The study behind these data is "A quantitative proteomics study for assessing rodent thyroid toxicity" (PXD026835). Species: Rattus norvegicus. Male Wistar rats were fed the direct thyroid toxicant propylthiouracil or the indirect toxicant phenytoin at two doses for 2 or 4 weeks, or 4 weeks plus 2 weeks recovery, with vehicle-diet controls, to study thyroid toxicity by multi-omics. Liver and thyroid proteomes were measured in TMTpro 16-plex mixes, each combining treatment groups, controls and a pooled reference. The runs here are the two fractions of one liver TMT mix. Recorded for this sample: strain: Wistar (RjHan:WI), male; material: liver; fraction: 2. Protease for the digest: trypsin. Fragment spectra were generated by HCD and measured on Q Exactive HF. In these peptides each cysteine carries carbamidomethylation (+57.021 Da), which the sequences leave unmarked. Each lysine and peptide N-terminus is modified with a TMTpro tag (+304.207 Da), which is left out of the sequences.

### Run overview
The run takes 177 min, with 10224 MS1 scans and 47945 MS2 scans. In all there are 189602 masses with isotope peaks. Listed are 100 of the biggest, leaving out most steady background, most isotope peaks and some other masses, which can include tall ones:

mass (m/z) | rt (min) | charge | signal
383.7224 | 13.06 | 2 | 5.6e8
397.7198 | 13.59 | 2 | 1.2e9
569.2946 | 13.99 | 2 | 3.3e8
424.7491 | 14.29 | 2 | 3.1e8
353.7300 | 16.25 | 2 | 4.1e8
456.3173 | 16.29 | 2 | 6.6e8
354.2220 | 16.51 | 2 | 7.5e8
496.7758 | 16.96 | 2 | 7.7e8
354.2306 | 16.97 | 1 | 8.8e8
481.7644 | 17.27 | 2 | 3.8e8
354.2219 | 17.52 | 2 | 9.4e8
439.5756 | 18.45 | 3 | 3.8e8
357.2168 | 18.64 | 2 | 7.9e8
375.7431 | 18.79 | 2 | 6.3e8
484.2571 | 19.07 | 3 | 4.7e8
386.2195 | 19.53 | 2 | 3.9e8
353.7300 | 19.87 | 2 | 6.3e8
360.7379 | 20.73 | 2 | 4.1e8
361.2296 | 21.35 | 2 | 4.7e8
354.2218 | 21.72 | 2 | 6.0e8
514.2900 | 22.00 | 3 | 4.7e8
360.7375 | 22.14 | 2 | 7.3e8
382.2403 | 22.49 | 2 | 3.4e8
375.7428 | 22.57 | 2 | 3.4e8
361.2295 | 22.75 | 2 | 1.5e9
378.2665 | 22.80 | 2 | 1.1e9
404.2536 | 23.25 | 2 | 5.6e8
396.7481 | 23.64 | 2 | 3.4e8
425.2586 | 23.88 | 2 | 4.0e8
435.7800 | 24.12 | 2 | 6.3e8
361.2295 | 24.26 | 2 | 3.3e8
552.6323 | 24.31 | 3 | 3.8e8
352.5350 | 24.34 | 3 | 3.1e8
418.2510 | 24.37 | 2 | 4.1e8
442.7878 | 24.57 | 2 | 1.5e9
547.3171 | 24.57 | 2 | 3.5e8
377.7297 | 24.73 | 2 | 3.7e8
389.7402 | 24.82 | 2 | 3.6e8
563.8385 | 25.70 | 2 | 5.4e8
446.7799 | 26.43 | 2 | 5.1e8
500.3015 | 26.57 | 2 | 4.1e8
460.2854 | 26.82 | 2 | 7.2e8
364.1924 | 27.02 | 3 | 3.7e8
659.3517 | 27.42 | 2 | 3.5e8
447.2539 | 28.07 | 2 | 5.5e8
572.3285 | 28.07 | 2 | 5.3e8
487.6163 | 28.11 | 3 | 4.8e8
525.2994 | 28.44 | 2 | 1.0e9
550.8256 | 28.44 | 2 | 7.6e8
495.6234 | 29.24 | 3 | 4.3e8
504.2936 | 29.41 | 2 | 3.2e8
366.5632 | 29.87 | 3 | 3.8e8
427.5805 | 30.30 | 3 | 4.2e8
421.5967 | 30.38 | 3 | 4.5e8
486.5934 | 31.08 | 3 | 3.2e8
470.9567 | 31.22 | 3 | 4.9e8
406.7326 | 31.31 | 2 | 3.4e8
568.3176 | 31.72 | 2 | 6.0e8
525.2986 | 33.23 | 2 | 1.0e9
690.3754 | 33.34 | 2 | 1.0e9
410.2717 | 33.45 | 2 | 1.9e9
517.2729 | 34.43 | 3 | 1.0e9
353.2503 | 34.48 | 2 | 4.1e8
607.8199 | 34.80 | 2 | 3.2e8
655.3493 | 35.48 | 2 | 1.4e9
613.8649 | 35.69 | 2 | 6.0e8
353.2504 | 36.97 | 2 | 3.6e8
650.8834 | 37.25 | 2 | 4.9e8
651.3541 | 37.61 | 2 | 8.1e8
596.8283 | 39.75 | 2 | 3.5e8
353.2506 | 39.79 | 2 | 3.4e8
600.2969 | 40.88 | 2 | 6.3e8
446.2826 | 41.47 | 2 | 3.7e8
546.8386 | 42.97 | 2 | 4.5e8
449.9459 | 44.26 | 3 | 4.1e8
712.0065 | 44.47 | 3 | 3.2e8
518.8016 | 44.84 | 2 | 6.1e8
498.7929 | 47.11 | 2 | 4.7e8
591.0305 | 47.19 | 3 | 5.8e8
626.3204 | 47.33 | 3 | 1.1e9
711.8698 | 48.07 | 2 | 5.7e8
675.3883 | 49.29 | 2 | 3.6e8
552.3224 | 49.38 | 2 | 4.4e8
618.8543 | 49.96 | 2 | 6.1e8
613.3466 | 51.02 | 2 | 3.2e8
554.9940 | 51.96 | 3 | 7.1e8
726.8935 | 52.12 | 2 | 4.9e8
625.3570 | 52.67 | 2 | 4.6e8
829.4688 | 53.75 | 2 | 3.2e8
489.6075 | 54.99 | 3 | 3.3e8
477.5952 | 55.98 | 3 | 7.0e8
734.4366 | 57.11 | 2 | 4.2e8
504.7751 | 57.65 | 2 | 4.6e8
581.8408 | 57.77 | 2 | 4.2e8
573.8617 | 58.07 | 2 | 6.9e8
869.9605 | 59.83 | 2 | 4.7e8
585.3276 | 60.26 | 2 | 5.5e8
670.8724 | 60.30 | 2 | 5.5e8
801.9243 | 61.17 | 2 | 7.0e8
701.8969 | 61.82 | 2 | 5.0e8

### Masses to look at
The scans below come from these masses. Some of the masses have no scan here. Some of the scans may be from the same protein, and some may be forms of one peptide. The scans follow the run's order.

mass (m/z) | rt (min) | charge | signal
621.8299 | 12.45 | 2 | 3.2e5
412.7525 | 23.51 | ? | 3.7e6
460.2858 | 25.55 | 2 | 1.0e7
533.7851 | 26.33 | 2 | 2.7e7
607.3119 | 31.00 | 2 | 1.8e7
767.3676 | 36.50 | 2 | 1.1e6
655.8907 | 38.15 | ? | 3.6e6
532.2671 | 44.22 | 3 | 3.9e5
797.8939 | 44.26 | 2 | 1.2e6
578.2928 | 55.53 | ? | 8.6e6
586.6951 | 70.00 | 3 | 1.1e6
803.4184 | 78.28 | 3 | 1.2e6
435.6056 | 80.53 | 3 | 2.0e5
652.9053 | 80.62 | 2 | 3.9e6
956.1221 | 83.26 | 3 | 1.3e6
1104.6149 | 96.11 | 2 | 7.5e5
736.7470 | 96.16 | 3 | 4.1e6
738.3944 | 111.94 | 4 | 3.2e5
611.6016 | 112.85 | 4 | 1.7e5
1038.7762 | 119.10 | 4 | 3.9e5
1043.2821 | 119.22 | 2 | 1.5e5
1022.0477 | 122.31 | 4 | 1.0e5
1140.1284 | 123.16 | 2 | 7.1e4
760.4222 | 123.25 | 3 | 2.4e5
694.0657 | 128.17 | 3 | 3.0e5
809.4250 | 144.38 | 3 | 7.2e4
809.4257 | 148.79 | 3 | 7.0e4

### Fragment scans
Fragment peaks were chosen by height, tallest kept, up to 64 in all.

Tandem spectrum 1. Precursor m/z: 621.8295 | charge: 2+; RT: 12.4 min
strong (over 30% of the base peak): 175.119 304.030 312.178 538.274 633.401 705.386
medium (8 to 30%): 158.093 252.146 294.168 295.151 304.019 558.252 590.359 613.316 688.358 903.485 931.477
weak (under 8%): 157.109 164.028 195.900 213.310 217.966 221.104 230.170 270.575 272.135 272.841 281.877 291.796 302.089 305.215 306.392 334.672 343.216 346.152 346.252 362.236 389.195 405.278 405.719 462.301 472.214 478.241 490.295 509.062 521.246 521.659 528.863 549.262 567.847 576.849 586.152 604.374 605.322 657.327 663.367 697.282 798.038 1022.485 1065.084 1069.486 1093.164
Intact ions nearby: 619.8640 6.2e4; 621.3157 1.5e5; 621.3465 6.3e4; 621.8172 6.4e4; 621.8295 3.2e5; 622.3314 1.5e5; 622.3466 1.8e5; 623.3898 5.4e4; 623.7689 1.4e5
Proposed peptide: ERDPEHR (confidence 80%) / none of these (confidence 20%)
Ions assigned: 157.109 y1-H2O, 158.093 y1-NH3, 175.119 y1, 272.135 RD internal, 294.168 y2-H2O, 295.151 y2-NH3, 305.215 whole tag, 312.178 y2, 521.246 y4-NH3, 538.274 y4, 590.359 b2, 613.316 p-NH3(2+), 688.358 b3-NH3, 705.386 b3, 903.485 a5, 931.477 b5

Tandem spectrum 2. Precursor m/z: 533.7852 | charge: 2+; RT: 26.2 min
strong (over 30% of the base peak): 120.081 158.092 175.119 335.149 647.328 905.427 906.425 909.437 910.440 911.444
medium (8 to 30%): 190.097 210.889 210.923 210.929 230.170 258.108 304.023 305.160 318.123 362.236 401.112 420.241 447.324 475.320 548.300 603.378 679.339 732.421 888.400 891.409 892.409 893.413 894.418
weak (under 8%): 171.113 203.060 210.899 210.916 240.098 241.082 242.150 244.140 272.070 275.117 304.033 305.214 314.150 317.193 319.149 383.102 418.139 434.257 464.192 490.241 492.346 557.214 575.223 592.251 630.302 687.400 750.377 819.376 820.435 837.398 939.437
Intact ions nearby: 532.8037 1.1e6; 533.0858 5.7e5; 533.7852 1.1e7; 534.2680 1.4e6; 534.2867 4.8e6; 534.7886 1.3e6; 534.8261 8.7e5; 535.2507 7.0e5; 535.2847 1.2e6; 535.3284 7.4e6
Proposed peptide: DQMAAAR (confidence 95%)
Ions assigned: 158.092 y1-NH3, 175.119 y1, 305.214 whole tag, 317.193 y3, 420.241 b1, 548.300 b2, 630.302 y6-NH3, 647.328 y6, 679.339 b3, 750.377 b4

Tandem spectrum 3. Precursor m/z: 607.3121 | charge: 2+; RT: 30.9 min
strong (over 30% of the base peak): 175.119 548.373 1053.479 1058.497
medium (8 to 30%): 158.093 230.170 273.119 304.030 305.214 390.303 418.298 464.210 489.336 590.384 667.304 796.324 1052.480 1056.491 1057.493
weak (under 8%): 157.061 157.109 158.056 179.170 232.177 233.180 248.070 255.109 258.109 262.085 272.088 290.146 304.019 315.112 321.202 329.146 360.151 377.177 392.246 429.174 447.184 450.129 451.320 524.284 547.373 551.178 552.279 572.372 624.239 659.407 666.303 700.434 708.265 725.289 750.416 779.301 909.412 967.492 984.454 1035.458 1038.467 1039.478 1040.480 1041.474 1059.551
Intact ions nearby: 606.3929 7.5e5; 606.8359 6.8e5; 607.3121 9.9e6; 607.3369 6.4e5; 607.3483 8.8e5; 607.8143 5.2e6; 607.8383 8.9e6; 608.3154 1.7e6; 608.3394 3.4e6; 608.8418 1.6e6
Proposed peptide: LATCSSDR (confidence 99%)
Ions assigned: 157.109 y1-H2O, 158.093 y1-NH3, 175.119 y1, 273.119 y2-NH3, 290.146 y2, 305.214 whole tag, 360.151 y3-NH3, 377.177 y3, 390.303 a1, 418.298 b1, 447.184 y4-NH3, 450.129 CSSD internal, 464.210 y4, 489.336 b2, 572.372 b3-H2O, 590.384 b3, 624.239 y5, 708.265 y6-NH3, 725.289 y6, 750.416 b4, 779.301 y7-NH3, 796.324 y7

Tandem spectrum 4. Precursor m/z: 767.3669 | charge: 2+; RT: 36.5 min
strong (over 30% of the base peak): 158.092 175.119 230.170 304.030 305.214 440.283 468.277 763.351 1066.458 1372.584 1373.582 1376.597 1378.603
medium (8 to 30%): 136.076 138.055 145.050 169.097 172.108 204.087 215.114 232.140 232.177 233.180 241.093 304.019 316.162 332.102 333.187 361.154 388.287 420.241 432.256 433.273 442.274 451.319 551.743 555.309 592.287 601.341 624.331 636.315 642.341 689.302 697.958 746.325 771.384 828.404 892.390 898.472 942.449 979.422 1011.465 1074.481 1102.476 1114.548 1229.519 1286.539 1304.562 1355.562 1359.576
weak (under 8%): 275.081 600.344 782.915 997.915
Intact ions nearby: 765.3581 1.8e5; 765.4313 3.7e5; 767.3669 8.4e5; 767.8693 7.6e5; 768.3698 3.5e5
Proposed peptide: YSSEGNCVTGR (confidence 99%)
Ions assigned: 136.076 Imm-Y, 158.092 y1-NH3, 175.119 y1, 215.114 y2-NH3, 232.140 y2, 275.081 NC internal, 305.214 whole tag, 316.162 y3-NH3, 332.102 GNC internal, 333.187 y3, 361.154 CVT internal, 432.256 y4, 440.283 a1, 468.277 b1, 555.309 b2, 592.287 y5, 624.331 b3-H2O, 642.341 b3, 689.302 y6-NH3, 746.325 y7-NH3, 763.351 y7, 771.384 b4, 828.404 b5, 892.390 y8, 942.449 b6, 979.422 y9, 1066.458 y10, 1074.481 a7, 1102.476 b7

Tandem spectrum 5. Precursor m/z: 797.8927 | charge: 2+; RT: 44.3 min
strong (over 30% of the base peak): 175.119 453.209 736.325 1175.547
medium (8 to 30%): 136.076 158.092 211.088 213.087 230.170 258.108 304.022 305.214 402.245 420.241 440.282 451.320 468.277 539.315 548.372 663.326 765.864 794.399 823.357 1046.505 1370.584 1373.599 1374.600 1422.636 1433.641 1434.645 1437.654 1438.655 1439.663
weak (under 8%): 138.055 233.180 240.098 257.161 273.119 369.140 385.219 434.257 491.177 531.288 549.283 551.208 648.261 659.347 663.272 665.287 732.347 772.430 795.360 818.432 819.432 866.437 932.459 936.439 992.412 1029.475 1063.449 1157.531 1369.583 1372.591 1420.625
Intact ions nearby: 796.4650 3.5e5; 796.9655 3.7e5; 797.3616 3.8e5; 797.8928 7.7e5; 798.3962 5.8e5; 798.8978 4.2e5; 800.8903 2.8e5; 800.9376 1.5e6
Proposed peptide: DENCLQEQVR (confidence 99%)
Ions assigned: 158.092 y1-NH3, 175.119 y1, 257.161 y2-NH3, 305.214 whole tag, 385.219 y3-NH3, 402.245 y3, 420.241 b1, 531.288 y4, 549.283 b2, 659.347 y5, 663.326 b3, 772.430 y6, 795.360 a4, 823.357 b4, 932.459 y7, 936.439 b5, 1029.475 y8-NH3, 1046.505 y8, 1157.531 y9-H2O, 1175.547 y9

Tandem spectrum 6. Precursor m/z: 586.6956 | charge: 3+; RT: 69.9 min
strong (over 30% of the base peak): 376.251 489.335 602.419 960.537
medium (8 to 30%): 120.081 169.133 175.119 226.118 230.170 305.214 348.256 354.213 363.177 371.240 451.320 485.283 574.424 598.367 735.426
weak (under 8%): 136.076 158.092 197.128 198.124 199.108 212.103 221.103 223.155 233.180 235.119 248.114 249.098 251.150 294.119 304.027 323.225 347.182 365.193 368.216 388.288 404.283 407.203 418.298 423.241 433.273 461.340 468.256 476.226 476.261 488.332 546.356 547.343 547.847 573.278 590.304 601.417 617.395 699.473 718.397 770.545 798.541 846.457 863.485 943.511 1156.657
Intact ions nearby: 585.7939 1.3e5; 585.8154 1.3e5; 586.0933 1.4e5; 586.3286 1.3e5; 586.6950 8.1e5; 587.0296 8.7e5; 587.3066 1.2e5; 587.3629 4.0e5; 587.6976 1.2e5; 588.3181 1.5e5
Proposed peptide: ALLPVPQHLNPVR (confidence 99%)
Ions assigned: 158.092 y1-NH3, 169.133 PV-CO internal, 175.119 y1, 197.128 PV internal, 198.124 PQ-CO internal, 212.103 NP internal, 223.155 HL-CO internal, 226.118 PQ internal, 251.150 HL internal, 305.214 whole tag, 348.256 a1, 354.213 y3-NH3, 363.177 PQH internal, 365.193 HLN internal, 368.216 y6(2+), 371.240 y3, 376.251 b1, 461.340 a2, 468.256 y4-NH3, 476.261 PQHL internal, 485.283 y4, 489.335 b2, 574.424 a3, 590.304 PQHLN internal, 598.367 y5, 602.419 b3, 699.473 b4, 718.397 y6-NH3, 735.426 y6, 770.545 a5, 798.541 b5, 846.457 y7-NH3, 863.485 y7, 943.511 y8-NH3, 960.537 y8, 1156.657 y10

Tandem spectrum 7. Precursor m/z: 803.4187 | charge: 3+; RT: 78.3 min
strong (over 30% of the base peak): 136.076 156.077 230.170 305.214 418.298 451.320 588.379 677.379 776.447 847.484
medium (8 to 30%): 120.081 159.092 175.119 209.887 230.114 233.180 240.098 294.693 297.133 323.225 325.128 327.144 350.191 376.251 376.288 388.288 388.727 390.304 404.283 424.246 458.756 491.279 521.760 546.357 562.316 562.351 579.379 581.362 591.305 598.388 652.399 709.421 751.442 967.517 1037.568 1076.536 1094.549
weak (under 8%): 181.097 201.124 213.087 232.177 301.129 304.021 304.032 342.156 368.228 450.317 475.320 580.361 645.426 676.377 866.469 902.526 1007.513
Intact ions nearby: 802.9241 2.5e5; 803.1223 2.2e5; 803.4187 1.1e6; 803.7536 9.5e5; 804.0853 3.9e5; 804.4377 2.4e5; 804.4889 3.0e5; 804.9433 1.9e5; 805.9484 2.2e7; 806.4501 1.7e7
Proposed peptide: LGSDVACSLAYTDYHK (confidence 99%)
Ions assigned: 136.076 Imm-Y, 201.124 SL internal, 294.693 y2(2+), 301.129 YH internal, 305.214 whole tag, 390.304 a1, 418.298 b1, 451.320 y1, 475.320 b2, 562.351 b3, 588.379 y2, 677.379 b4, 751.442 y3, 776.447 b5, 847.484 b6, 866.469 y4, 967.517 y5, 1007.513 b7, 1076.536 b8-H2O, 1094.549 b8

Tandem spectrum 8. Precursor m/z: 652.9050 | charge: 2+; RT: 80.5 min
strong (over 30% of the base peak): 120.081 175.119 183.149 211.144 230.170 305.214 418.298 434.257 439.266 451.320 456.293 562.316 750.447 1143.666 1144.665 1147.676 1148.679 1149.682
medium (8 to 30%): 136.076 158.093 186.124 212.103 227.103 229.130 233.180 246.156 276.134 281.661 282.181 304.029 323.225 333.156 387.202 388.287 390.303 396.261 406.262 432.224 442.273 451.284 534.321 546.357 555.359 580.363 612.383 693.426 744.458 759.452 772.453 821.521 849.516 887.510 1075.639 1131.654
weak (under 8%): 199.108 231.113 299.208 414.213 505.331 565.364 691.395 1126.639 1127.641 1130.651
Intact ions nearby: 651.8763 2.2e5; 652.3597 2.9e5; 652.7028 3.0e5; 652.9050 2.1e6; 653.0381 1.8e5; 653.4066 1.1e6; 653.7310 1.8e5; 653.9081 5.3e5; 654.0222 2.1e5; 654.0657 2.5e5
Proposed peptide: IQFGVPLAR (confidence 99%)
Ions assigned: 120.081 Imm-F, 158.093 y1-NH3, 175.119 y1, 229.130 y2-NH3, 246.156 y2, 282.181 PLA internal, 305.214 whole tag, 333.156 QFG internal, 390.303 a1, 418.298 b1, 432.224 QFGV internal, 439.266 y4-NH3, 456.293 y4, 546.357 b2, 555.359 y5, 612.383 y6, 693.426 b3, 750.447 b4, 759.452 y7, 821.521 a5, 849.516 b5, 887.510 y8

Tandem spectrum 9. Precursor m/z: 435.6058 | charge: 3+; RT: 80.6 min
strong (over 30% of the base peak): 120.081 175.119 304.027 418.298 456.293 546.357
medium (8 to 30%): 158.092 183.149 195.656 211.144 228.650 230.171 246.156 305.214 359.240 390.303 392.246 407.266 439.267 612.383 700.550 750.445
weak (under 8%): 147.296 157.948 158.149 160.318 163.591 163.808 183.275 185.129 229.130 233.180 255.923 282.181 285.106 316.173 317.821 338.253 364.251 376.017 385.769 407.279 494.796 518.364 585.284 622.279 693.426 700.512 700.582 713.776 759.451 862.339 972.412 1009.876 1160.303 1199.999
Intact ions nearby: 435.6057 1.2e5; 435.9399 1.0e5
The same neutral mass as scan 8, at another charge and at about the same time. Shared peaks include that scan's b2, b3, b4, y1, y2, y4, y6 and y7.
Proposed peptide: IQFGVPLAR (confidence 99%)
Ions assigned: 120.081 Imm-F, 158.092 y1-NH3, 175.119 y1, 183.149 PL-CO internal, 185.129 LA internal, 211.144 PL internal, 228.650 y4(2+), 229.130 y2-NH3, 246.156 y2, 282.181 PLA internal, 305.214 whole tag, 359.240 y3, 390.303 a1, 418.298 b1, 439.267 y4-NH3, 456.293 y4, 518.364 a2, 546.357 b2, 612.383 y6, 693.426 b3, 750.445 b4, 759.451 y7

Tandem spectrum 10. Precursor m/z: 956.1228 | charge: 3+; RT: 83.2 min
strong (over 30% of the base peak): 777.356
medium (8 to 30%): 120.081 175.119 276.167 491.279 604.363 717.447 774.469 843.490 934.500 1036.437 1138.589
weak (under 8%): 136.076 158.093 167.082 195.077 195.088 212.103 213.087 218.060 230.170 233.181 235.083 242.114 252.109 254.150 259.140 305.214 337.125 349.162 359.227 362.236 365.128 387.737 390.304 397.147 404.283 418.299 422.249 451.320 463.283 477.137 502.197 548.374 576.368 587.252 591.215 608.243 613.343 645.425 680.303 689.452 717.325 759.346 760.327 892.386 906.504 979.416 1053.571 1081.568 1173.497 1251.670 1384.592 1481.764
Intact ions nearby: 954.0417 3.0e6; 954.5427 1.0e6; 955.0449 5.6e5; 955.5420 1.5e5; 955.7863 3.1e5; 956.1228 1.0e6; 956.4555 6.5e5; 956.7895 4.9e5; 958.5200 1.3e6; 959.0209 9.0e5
Proposed peptide: GELLGCFGLTEPNHGSDPGSMETR as its M+1 isotope (confidence 99%)
Ions assigned: 120.081 Imm-F, 158.093 y1-NH3, 175.119 y1, 195.088 HG internal, 212.103 PN internal, 213.087 DP internal, 218.060 GC internal, 242.114 PGS internal, 252.109 NH internal, 259.140 y2-NH3, 276.167 y2, 305.214 whole tag, 349.162 PNH internal, 362.236 b1, 365.128 GCF internal, 397.147 HGSD internal, 463.283 a2, 491.279 b2, 502.197 PGSME internal, 576.368 a3, 587.252 y11(2+), 604.363 b3, 608.243 PNHGSD internal, 680.303 y6, 689.452 a4, 717.447 b4, 759.346 y7-H2O, 760.327 y7-NH3, 774.469 b5, 777.356 y7, 892.386 y8, 906.504 a6, 934.500 b6, 979.416 y9, 1036.437 y10, 1053.571 a7, 1081.568 b7, 1138.589 b8, 1173.497 y11, 1251.670 b9, 1384.592 y13, 1481.764 b11

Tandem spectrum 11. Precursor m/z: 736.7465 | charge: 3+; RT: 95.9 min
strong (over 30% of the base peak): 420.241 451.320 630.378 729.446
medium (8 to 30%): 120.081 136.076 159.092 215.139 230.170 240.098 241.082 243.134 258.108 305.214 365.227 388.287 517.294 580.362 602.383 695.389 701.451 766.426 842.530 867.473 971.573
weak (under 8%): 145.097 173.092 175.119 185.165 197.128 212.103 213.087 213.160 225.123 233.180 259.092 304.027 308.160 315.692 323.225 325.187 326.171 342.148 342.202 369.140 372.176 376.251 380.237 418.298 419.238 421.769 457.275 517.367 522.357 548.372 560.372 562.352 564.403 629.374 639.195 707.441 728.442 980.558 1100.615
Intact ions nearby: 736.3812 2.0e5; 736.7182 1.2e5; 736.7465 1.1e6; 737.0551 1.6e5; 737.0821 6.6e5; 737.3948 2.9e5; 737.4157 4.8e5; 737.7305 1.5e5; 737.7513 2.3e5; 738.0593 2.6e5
Proposed peptide: DPLVLEEQLTADEK (confidence 99%)
Ions assigned: 145.097 TA-CO internal, 173.092 TA internal, 185.165 LV-CO internal, 197.128 LT-H2O internal, 213.160 LV internal, 215.139 LT internal, 225.123 LE-H2O internal, 240.098 EQ-H2O internal, 241.082 EE-H2O internal, 243.134 LE internal, 258.108 EQ internal, 259.092 EE internal, 305.214 whole tag, 342.202 VLE internal, 372.176 LEE internal, 420.241 b1, 451.320 y1, 517.294 b2, 562.352 y2-H2O, 580.362 y2, 602.383 a3, 630.378 b3, 695.389 y3, 701.451 a4, 729.446 b4, 766.426 y4, 842.530 b5, 867.473 y5, 971.573 b6, 980.558 y6, 1100.615 b7

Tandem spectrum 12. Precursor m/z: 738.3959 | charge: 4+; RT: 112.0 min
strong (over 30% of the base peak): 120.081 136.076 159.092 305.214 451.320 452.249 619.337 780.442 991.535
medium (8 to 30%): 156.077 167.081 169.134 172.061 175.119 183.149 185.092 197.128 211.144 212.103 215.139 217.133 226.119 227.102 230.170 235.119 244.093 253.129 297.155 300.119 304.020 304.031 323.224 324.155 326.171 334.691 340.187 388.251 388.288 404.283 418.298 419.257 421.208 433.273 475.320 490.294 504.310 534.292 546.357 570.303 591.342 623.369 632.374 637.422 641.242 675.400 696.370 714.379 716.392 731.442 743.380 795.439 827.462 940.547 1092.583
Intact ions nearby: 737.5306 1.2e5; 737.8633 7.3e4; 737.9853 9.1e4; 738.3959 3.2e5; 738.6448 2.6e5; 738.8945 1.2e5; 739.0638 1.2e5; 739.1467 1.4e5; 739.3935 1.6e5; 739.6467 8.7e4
Proposed peptide: not identified

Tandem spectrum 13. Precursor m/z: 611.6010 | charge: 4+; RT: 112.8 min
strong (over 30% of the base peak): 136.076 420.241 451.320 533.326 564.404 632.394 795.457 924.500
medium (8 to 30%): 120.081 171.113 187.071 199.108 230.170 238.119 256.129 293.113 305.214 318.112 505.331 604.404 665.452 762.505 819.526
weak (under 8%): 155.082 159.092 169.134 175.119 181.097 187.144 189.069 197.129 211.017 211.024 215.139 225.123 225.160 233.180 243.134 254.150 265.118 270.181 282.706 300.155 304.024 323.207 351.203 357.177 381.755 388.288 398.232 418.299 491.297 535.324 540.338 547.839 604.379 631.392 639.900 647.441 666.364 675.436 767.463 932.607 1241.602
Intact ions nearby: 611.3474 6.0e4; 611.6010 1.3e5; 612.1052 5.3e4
Proposed peptide: DIVYEMGELGVLGPTIK as its M+1 isotope (confidence 99%)
Ions assigned: 136.076 Imm-Y, 155.082 GP internal, 171.113 LG internal, 181.097 PT-H2O internal, 187.071 GE internal, 187.144 TI-CO internal, 189.069 MG internal, 197.129 TI-H2O internal, 199.108 PT internal, 215.139 TI internal, 225.123 EL-H2O internal, 238.119 GPT-H2O internal, 243.134 EL internal, 256.129 GPT internal, 265.118 YE-CO internal, 270.181 LGV internal, 282.706 y2(2+), 293.113 YE internal, 300.155 GEL internal, 305.214 whole tag, 318.112 EMG internal, 357.177 GELG internal, 381.755 y4(2+), 420.241 b1, 451.320 y1, 505.331 a2, 533.326 b2, 564.404 y2, 604.404 a3, 632.394 b3, 647.441 y3-H2O, 665.452 y3, 762.505 y4, 767.463 a4, 795.457 b4, 819.526 y5, 924.500 b5, 932.607 y6, 1241.602 b8

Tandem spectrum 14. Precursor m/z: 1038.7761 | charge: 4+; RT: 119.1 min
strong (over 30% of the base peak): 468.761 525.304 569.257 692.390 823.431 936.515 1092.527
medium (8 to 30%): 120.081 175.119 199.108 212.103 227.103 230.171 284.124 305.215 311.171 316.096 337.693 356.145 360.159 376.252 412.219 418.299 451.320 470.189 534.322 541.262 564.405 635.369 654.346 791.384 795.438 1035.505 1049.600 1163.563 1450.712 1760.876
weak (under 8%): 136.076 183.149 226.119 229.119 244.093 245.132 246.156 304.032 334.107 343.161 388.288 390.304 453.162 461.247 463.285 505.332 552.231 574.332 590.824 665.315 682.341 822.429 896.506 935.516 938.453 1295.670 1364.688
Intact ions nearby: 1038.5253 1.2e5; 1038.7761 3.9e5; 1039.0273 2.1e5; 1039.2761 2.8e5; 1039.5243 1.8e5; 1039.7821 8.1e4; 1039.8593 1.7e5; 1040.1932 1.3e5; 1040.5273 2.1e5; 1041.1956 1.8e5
Proposed peptide: ASATGMIIMDSVEVPEENVLPNVSSLAGPFGCLNTAR as its M+1 isotope (confidence 98%)
Ions assigned: 120.081 Imm-F, 175.119 y1, 199.108 PE-CO internal, 212.103 PN internal, 226.119 AGP internal, 227.103 PE internal, 229.119 VE internal, 244.093 EN internal, 245.132 MI internal, 246.156 y2, 305.215 whole tag, 311.171 PNV internal, 316.096 MDS-H2O internal, 334.107 MDS internal, 343.161 ENV internal, 356.145 PEE internal, 360.159 IMD internal, 376.252 b1, 461.247 y4, 463.285 b2, 470.189 PEEN internal, 534.322 b3, 569.257 PEENV internal, 574.332 y5, 635.369 b4, 682.341 y13(2+), 692.390 b5, 791.384 y7, 795.438 a6, 823.431 b6, 936.515 b7, 938.453 y8, 1035.505 y9, 1049.600 b8, 1092.527 y10, 1163.563 y11, 1295.670 b10, 1364.688 b11-H2O, 1450.712 y14, 1760.876 y17

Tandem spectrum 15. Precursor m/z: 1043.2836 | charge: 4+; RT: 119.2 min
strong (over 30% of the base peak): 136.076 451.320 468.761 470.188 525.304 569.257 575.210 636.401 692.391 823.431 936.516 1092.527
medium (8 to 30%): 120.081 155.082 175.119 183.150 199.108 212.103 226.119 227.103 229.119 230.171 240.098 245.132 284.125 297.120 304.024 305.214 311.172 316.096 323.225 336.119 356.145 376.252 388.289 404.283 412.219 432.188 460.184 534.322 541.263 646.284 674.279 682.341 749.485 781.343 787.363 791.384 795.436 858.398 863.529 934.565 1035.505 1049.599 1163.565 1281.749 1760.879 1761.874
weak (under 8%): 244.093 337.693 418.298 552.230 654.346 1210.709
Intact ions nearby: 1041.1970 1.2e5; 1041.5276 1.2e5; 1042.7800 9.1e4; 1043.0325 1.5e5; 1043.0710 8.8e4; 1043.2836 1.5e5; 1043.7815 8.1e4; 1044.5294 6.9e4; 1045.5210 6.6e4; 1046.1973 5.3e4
Proposed peptide: ASATGMIIM[+15.9949]DSVEVPEENVLPNVSSLAGPFGCLNTAR as its M+3 isotope (confidence 80%) / none of these (confidence 20%)
Ions assigned: 120.081 Imm-F, 175.119 y1, 226.119 AGP internal, 305.214 whole tag, 311.172 PNV internal, 356.145 PEE internal, 376.252 b1, 470.188 PEEN internal, 534.322 b3, 569.257 PEENV internal, 682.341 y13(2+), 692.391 b5, 791.384 y7, 795.436 a6, 823.431 b6, 936.516 b7, 1035.505 y9, 1049.599 b8, 1092.527 y10, 1163.565 y11, 1760.879 y17, 1761.874 y17 M+1

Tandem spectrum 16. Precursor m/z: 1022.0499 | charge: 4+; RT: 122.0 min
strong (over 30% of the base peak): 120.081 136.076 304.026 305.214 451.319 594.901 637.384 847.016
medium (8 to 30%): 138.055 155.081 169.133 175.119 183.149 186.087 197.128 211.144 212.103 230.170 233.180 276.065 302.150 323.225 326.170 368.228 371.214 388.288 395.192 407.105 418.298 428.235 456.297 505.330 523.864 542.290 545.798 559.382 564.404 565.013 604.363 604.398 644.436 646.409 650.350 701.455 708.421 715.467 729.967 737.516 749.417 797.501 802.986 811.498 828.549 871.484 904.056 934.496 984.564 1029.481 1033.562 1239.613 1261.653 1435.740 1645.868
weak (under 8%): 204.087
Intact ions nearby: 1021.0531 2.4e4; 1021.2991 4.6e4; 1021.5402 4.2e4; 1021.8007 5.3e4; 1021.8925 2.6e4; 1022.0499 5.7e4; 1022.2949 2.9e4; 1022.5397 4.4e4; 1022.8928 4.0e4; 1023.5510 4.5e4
Proposed peptide: unidentified

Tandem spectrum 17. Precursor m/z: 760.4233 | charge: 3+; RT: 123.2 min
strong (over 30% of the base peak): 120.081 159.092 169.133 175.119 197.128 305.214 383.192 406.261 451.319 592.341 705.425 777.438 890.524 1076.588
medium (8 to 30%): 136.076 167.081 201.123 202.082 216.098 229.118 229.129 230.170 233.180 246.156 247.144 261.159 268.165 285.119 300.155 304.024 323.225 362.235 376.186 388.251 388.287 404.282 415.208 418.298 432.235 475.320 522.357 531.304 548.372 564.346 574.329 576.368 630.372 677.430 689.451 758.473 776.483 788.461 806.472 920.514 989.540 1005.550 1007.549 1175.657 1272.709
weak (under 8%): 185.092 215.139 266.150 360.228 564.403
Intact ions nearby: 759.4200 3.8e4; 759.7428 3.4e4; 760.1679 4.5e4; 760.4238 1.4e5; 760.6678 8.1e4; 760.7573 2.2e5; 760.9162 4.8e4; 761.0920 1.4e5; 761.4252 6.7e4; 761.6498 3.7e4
Proposed peptide: TWITNSPVADLFVVWAR (confidence 99%)
Ions assigned: 120.081 Imm-F, 159.092 Imm-W, 167.081 SP-H2O internal, 169.133 PV-CO internal, 175.119 y1, 185.092 SP internal, 197.128 PV internal, 201.123 DL-CO internal, 202.082 NS internal, 215.139 IT internal, 216.098 TN internal, 229.118 DL internal, 229.129 y2-NH3, 246.156 y2, 247.144 FV internal, 261.159 LF internal, 268.165 PVA internal, 300.155 ADL internal, 305.214 whole tag, 360.228 LFV internal, 376.186 DLF internal, 383.192 PVAD internal, 406.261 b1, 415.208 y3-NH3, 432.235 y3, 531.304 y4, 564.346 a2, 574.329 b2-H2O, 592.341 b2, 630.372 y5, 677.430 a3, 705.425 b3, 777.438 y6, 788.461 b4-H2O, 806.472 b4, 890.524 y7, 920.514 b5, 989.540 b6-H2O, 1005.550 y8, 1007.549 b6, 1076.588 y9, 1175.657 y10, 1272.709 y11

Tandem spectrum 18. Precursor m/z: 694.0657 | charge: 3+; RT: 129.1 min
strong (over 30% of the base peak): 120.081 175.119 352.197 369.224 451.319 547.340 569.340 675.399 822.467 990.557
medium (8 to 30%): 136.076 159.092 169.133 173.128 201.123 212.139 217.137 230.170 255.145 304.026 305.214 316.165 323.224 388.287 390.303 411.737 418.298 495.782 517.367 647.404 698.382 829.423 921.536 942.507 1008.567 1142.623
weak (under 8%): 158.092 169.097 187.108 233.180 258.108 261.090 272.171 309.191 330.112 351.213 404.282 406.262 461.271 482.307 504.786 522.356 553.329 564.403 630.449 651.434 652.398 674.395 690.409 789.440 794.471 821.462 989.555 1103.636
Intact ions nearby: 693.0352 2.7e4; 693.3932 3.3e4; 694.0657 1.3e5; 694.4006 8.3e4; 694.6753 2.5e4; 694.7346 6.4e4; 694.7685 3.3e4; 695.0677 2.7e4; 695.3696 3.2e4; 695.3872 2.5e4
Proposed peptide: unassigned

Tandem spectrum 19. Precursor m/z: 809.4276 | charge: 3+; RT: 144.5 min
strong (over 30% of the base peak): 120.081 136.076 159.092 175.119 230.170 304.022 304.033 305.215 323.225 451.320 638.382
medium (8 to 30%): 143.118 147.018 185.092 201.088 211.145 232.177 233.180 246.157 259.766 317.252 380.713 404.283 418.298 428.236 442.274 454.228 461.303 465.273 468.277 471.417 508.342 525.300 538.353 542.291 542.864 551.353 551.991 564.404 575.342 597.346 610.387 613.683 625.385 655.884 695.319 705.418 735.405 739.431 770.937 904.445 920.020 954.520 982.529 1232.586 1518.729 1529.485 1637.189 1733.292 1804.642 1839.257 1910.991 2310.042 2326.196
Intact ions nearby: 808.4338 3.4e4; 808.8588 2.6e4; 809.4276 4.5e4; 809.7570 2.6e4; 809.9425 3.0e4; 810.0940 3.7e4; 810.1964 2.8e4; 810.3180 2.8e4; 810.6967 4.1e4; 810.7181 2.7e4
Proposed peptide: YGITWGVLGAAEFCLHTAR (confidence 99%)
Ions assigned: 120.081 Imm-F, 136.076 Imm-Y, 159.092 Imm-W, 175.119 y1, 246.157 y2, 305.215 whole tag, 468.277 b1, 525.300 b2, 597.346 y5, 610.387 a3, 638.382 b3, 739.431 b4, 904.445 y7, 982.529 b6, 1232.586 y11

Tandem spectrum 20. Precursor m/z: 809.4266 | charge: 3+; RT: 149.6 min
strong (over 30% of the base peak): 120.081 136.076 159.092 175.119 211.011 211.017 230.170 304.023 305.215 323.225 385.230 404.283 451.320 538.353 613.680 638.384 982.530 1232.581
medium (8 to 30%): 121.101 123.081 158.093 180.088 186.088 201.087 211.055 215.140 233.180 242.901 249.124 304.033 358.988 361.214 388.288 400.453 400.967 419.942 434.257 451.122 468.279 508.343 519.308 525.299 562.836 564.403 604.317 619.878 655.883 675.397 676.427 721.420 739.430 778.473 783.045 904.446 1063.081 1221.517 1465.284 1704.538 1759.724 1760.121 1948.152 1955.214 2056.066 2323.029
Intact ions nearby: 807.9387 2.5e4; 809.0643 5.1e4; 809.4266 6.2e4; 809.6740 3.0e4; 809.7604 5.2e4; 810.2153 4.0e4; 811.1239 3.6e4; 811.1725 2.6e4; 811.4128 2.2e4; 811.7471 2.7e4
The same precursor as scan 19, but 5 min later. The peaks in common include scan 19's b1, b2, b3, b4, b6, y1, y7 and y11.
Proposed peptide: YGITWGVLGAAEFCLHTAR (confidence 90%)
Ions assigned: 120.081 Imm-F, 136.076 Imm-Y, 158.093 y1-NH3, 159.092 Imm-W, 175.119 y1, 305.215 whole tag, 468.279 b1, 525.299 b2, 638.384 b3, 721.420 b4-H2O, 739.430 b4, 904.446 y7, 982.530 b6, 1232.581 y11

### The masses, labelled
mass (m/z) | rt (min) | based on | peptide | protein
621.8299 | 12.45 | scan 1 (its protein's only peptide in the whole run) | ERDPEHR (uncertain) | Vkorc1l1, if the peptide is right (rests on one peptide)
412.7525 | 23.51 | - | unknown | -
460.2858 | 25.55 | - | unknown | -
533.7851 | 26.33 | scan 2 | DQMAAAR | Ctnna1
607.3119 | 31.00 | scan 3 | LATCSSDR | Sec13
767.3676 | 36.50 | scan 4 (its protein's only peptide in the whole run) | YSSEGNCVTGR | UPAR/Ly6 domain-containing protein (A0ABK0LEM8) (rests on one peptide)
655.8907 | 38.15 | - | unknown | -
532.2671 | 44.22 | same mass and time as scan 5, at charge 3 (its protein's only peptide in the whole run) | DENCLQEQVR | Fgl1 (rests on one peptide)
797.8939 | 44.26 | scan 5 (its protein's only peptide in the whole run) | DENCLQEQVR | Fgl1 (rests on one peptide)
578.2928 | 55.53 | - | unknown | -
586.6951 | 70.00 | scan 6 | ALLPVPQHLNPVR | Ilvbl
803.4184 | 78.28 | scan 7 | LGSDVACSLAYTDYHK | Ilvbl
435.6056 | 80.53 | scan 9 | IQFGVPLAR | Gcdh
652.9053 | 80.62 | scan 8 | IQFGVPLAR | Gcdh
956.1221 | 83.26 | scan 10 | GELLGCFGLTEPNHGSDPGSMETR as its M+1 isotope | Gcdh
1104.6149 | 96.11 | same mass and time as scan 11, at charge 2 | DPLVLEEQLTADEK | Gcdh
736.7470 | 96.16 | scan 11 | DPLVLEEQLTADEK | Gcdh
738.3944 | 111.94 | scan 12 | unknown | -
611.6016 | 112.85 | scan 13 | DIVYEMGELGVLGPTIK as its M+1 isotope | Gcdh
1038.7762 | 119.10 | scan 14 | ASATGMIIMDSVEVPEENVLPNVSSLAGPFGCLNTAR as its M+1 isotope | Gcdh
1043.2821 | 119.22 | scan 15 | ASATGMIIM[+15.9949]DSVEVPEENVLPNVSSLAGPFGCLNTAR as its M+3 isotope (uncertain) | Gcdh, if the peptide is right
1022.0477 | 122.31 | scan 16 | unknown | -
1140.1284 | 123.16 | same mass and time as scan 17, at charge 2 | TWITNSPVADLFVVWAR | Gcdh
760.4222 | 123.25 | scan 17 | TWITNSPVADLFVVWAR | Gcdh
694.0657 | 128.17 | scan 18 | unknown | -
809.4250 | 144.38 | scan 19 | YGITWGVLGAAEFCLHTAR | Gcdh
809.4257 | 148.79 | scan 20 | YGITWGVLGAAEFCLHTAR | Gcdh

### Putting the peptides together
- Scans 6 and 7: 2 peptides of 2-hydroxyacyl-CoA lyase 2 (Ilvbl, A6K931). These scans cover residues 477-489 and 602-617 of its 672 residues.
- Scans 8, 9, 10, 11, 13, 14, 17, 19 and 20: 7 peptides of Glutaryl-CoA dehydrogenase, mitochondrial (Gcdh, A6IY64). These scans cover residues 61-74, 104-120, 180-203, 220-236, 267-322 and 329-337 of its 447 residues. Scan 15 may belong here too.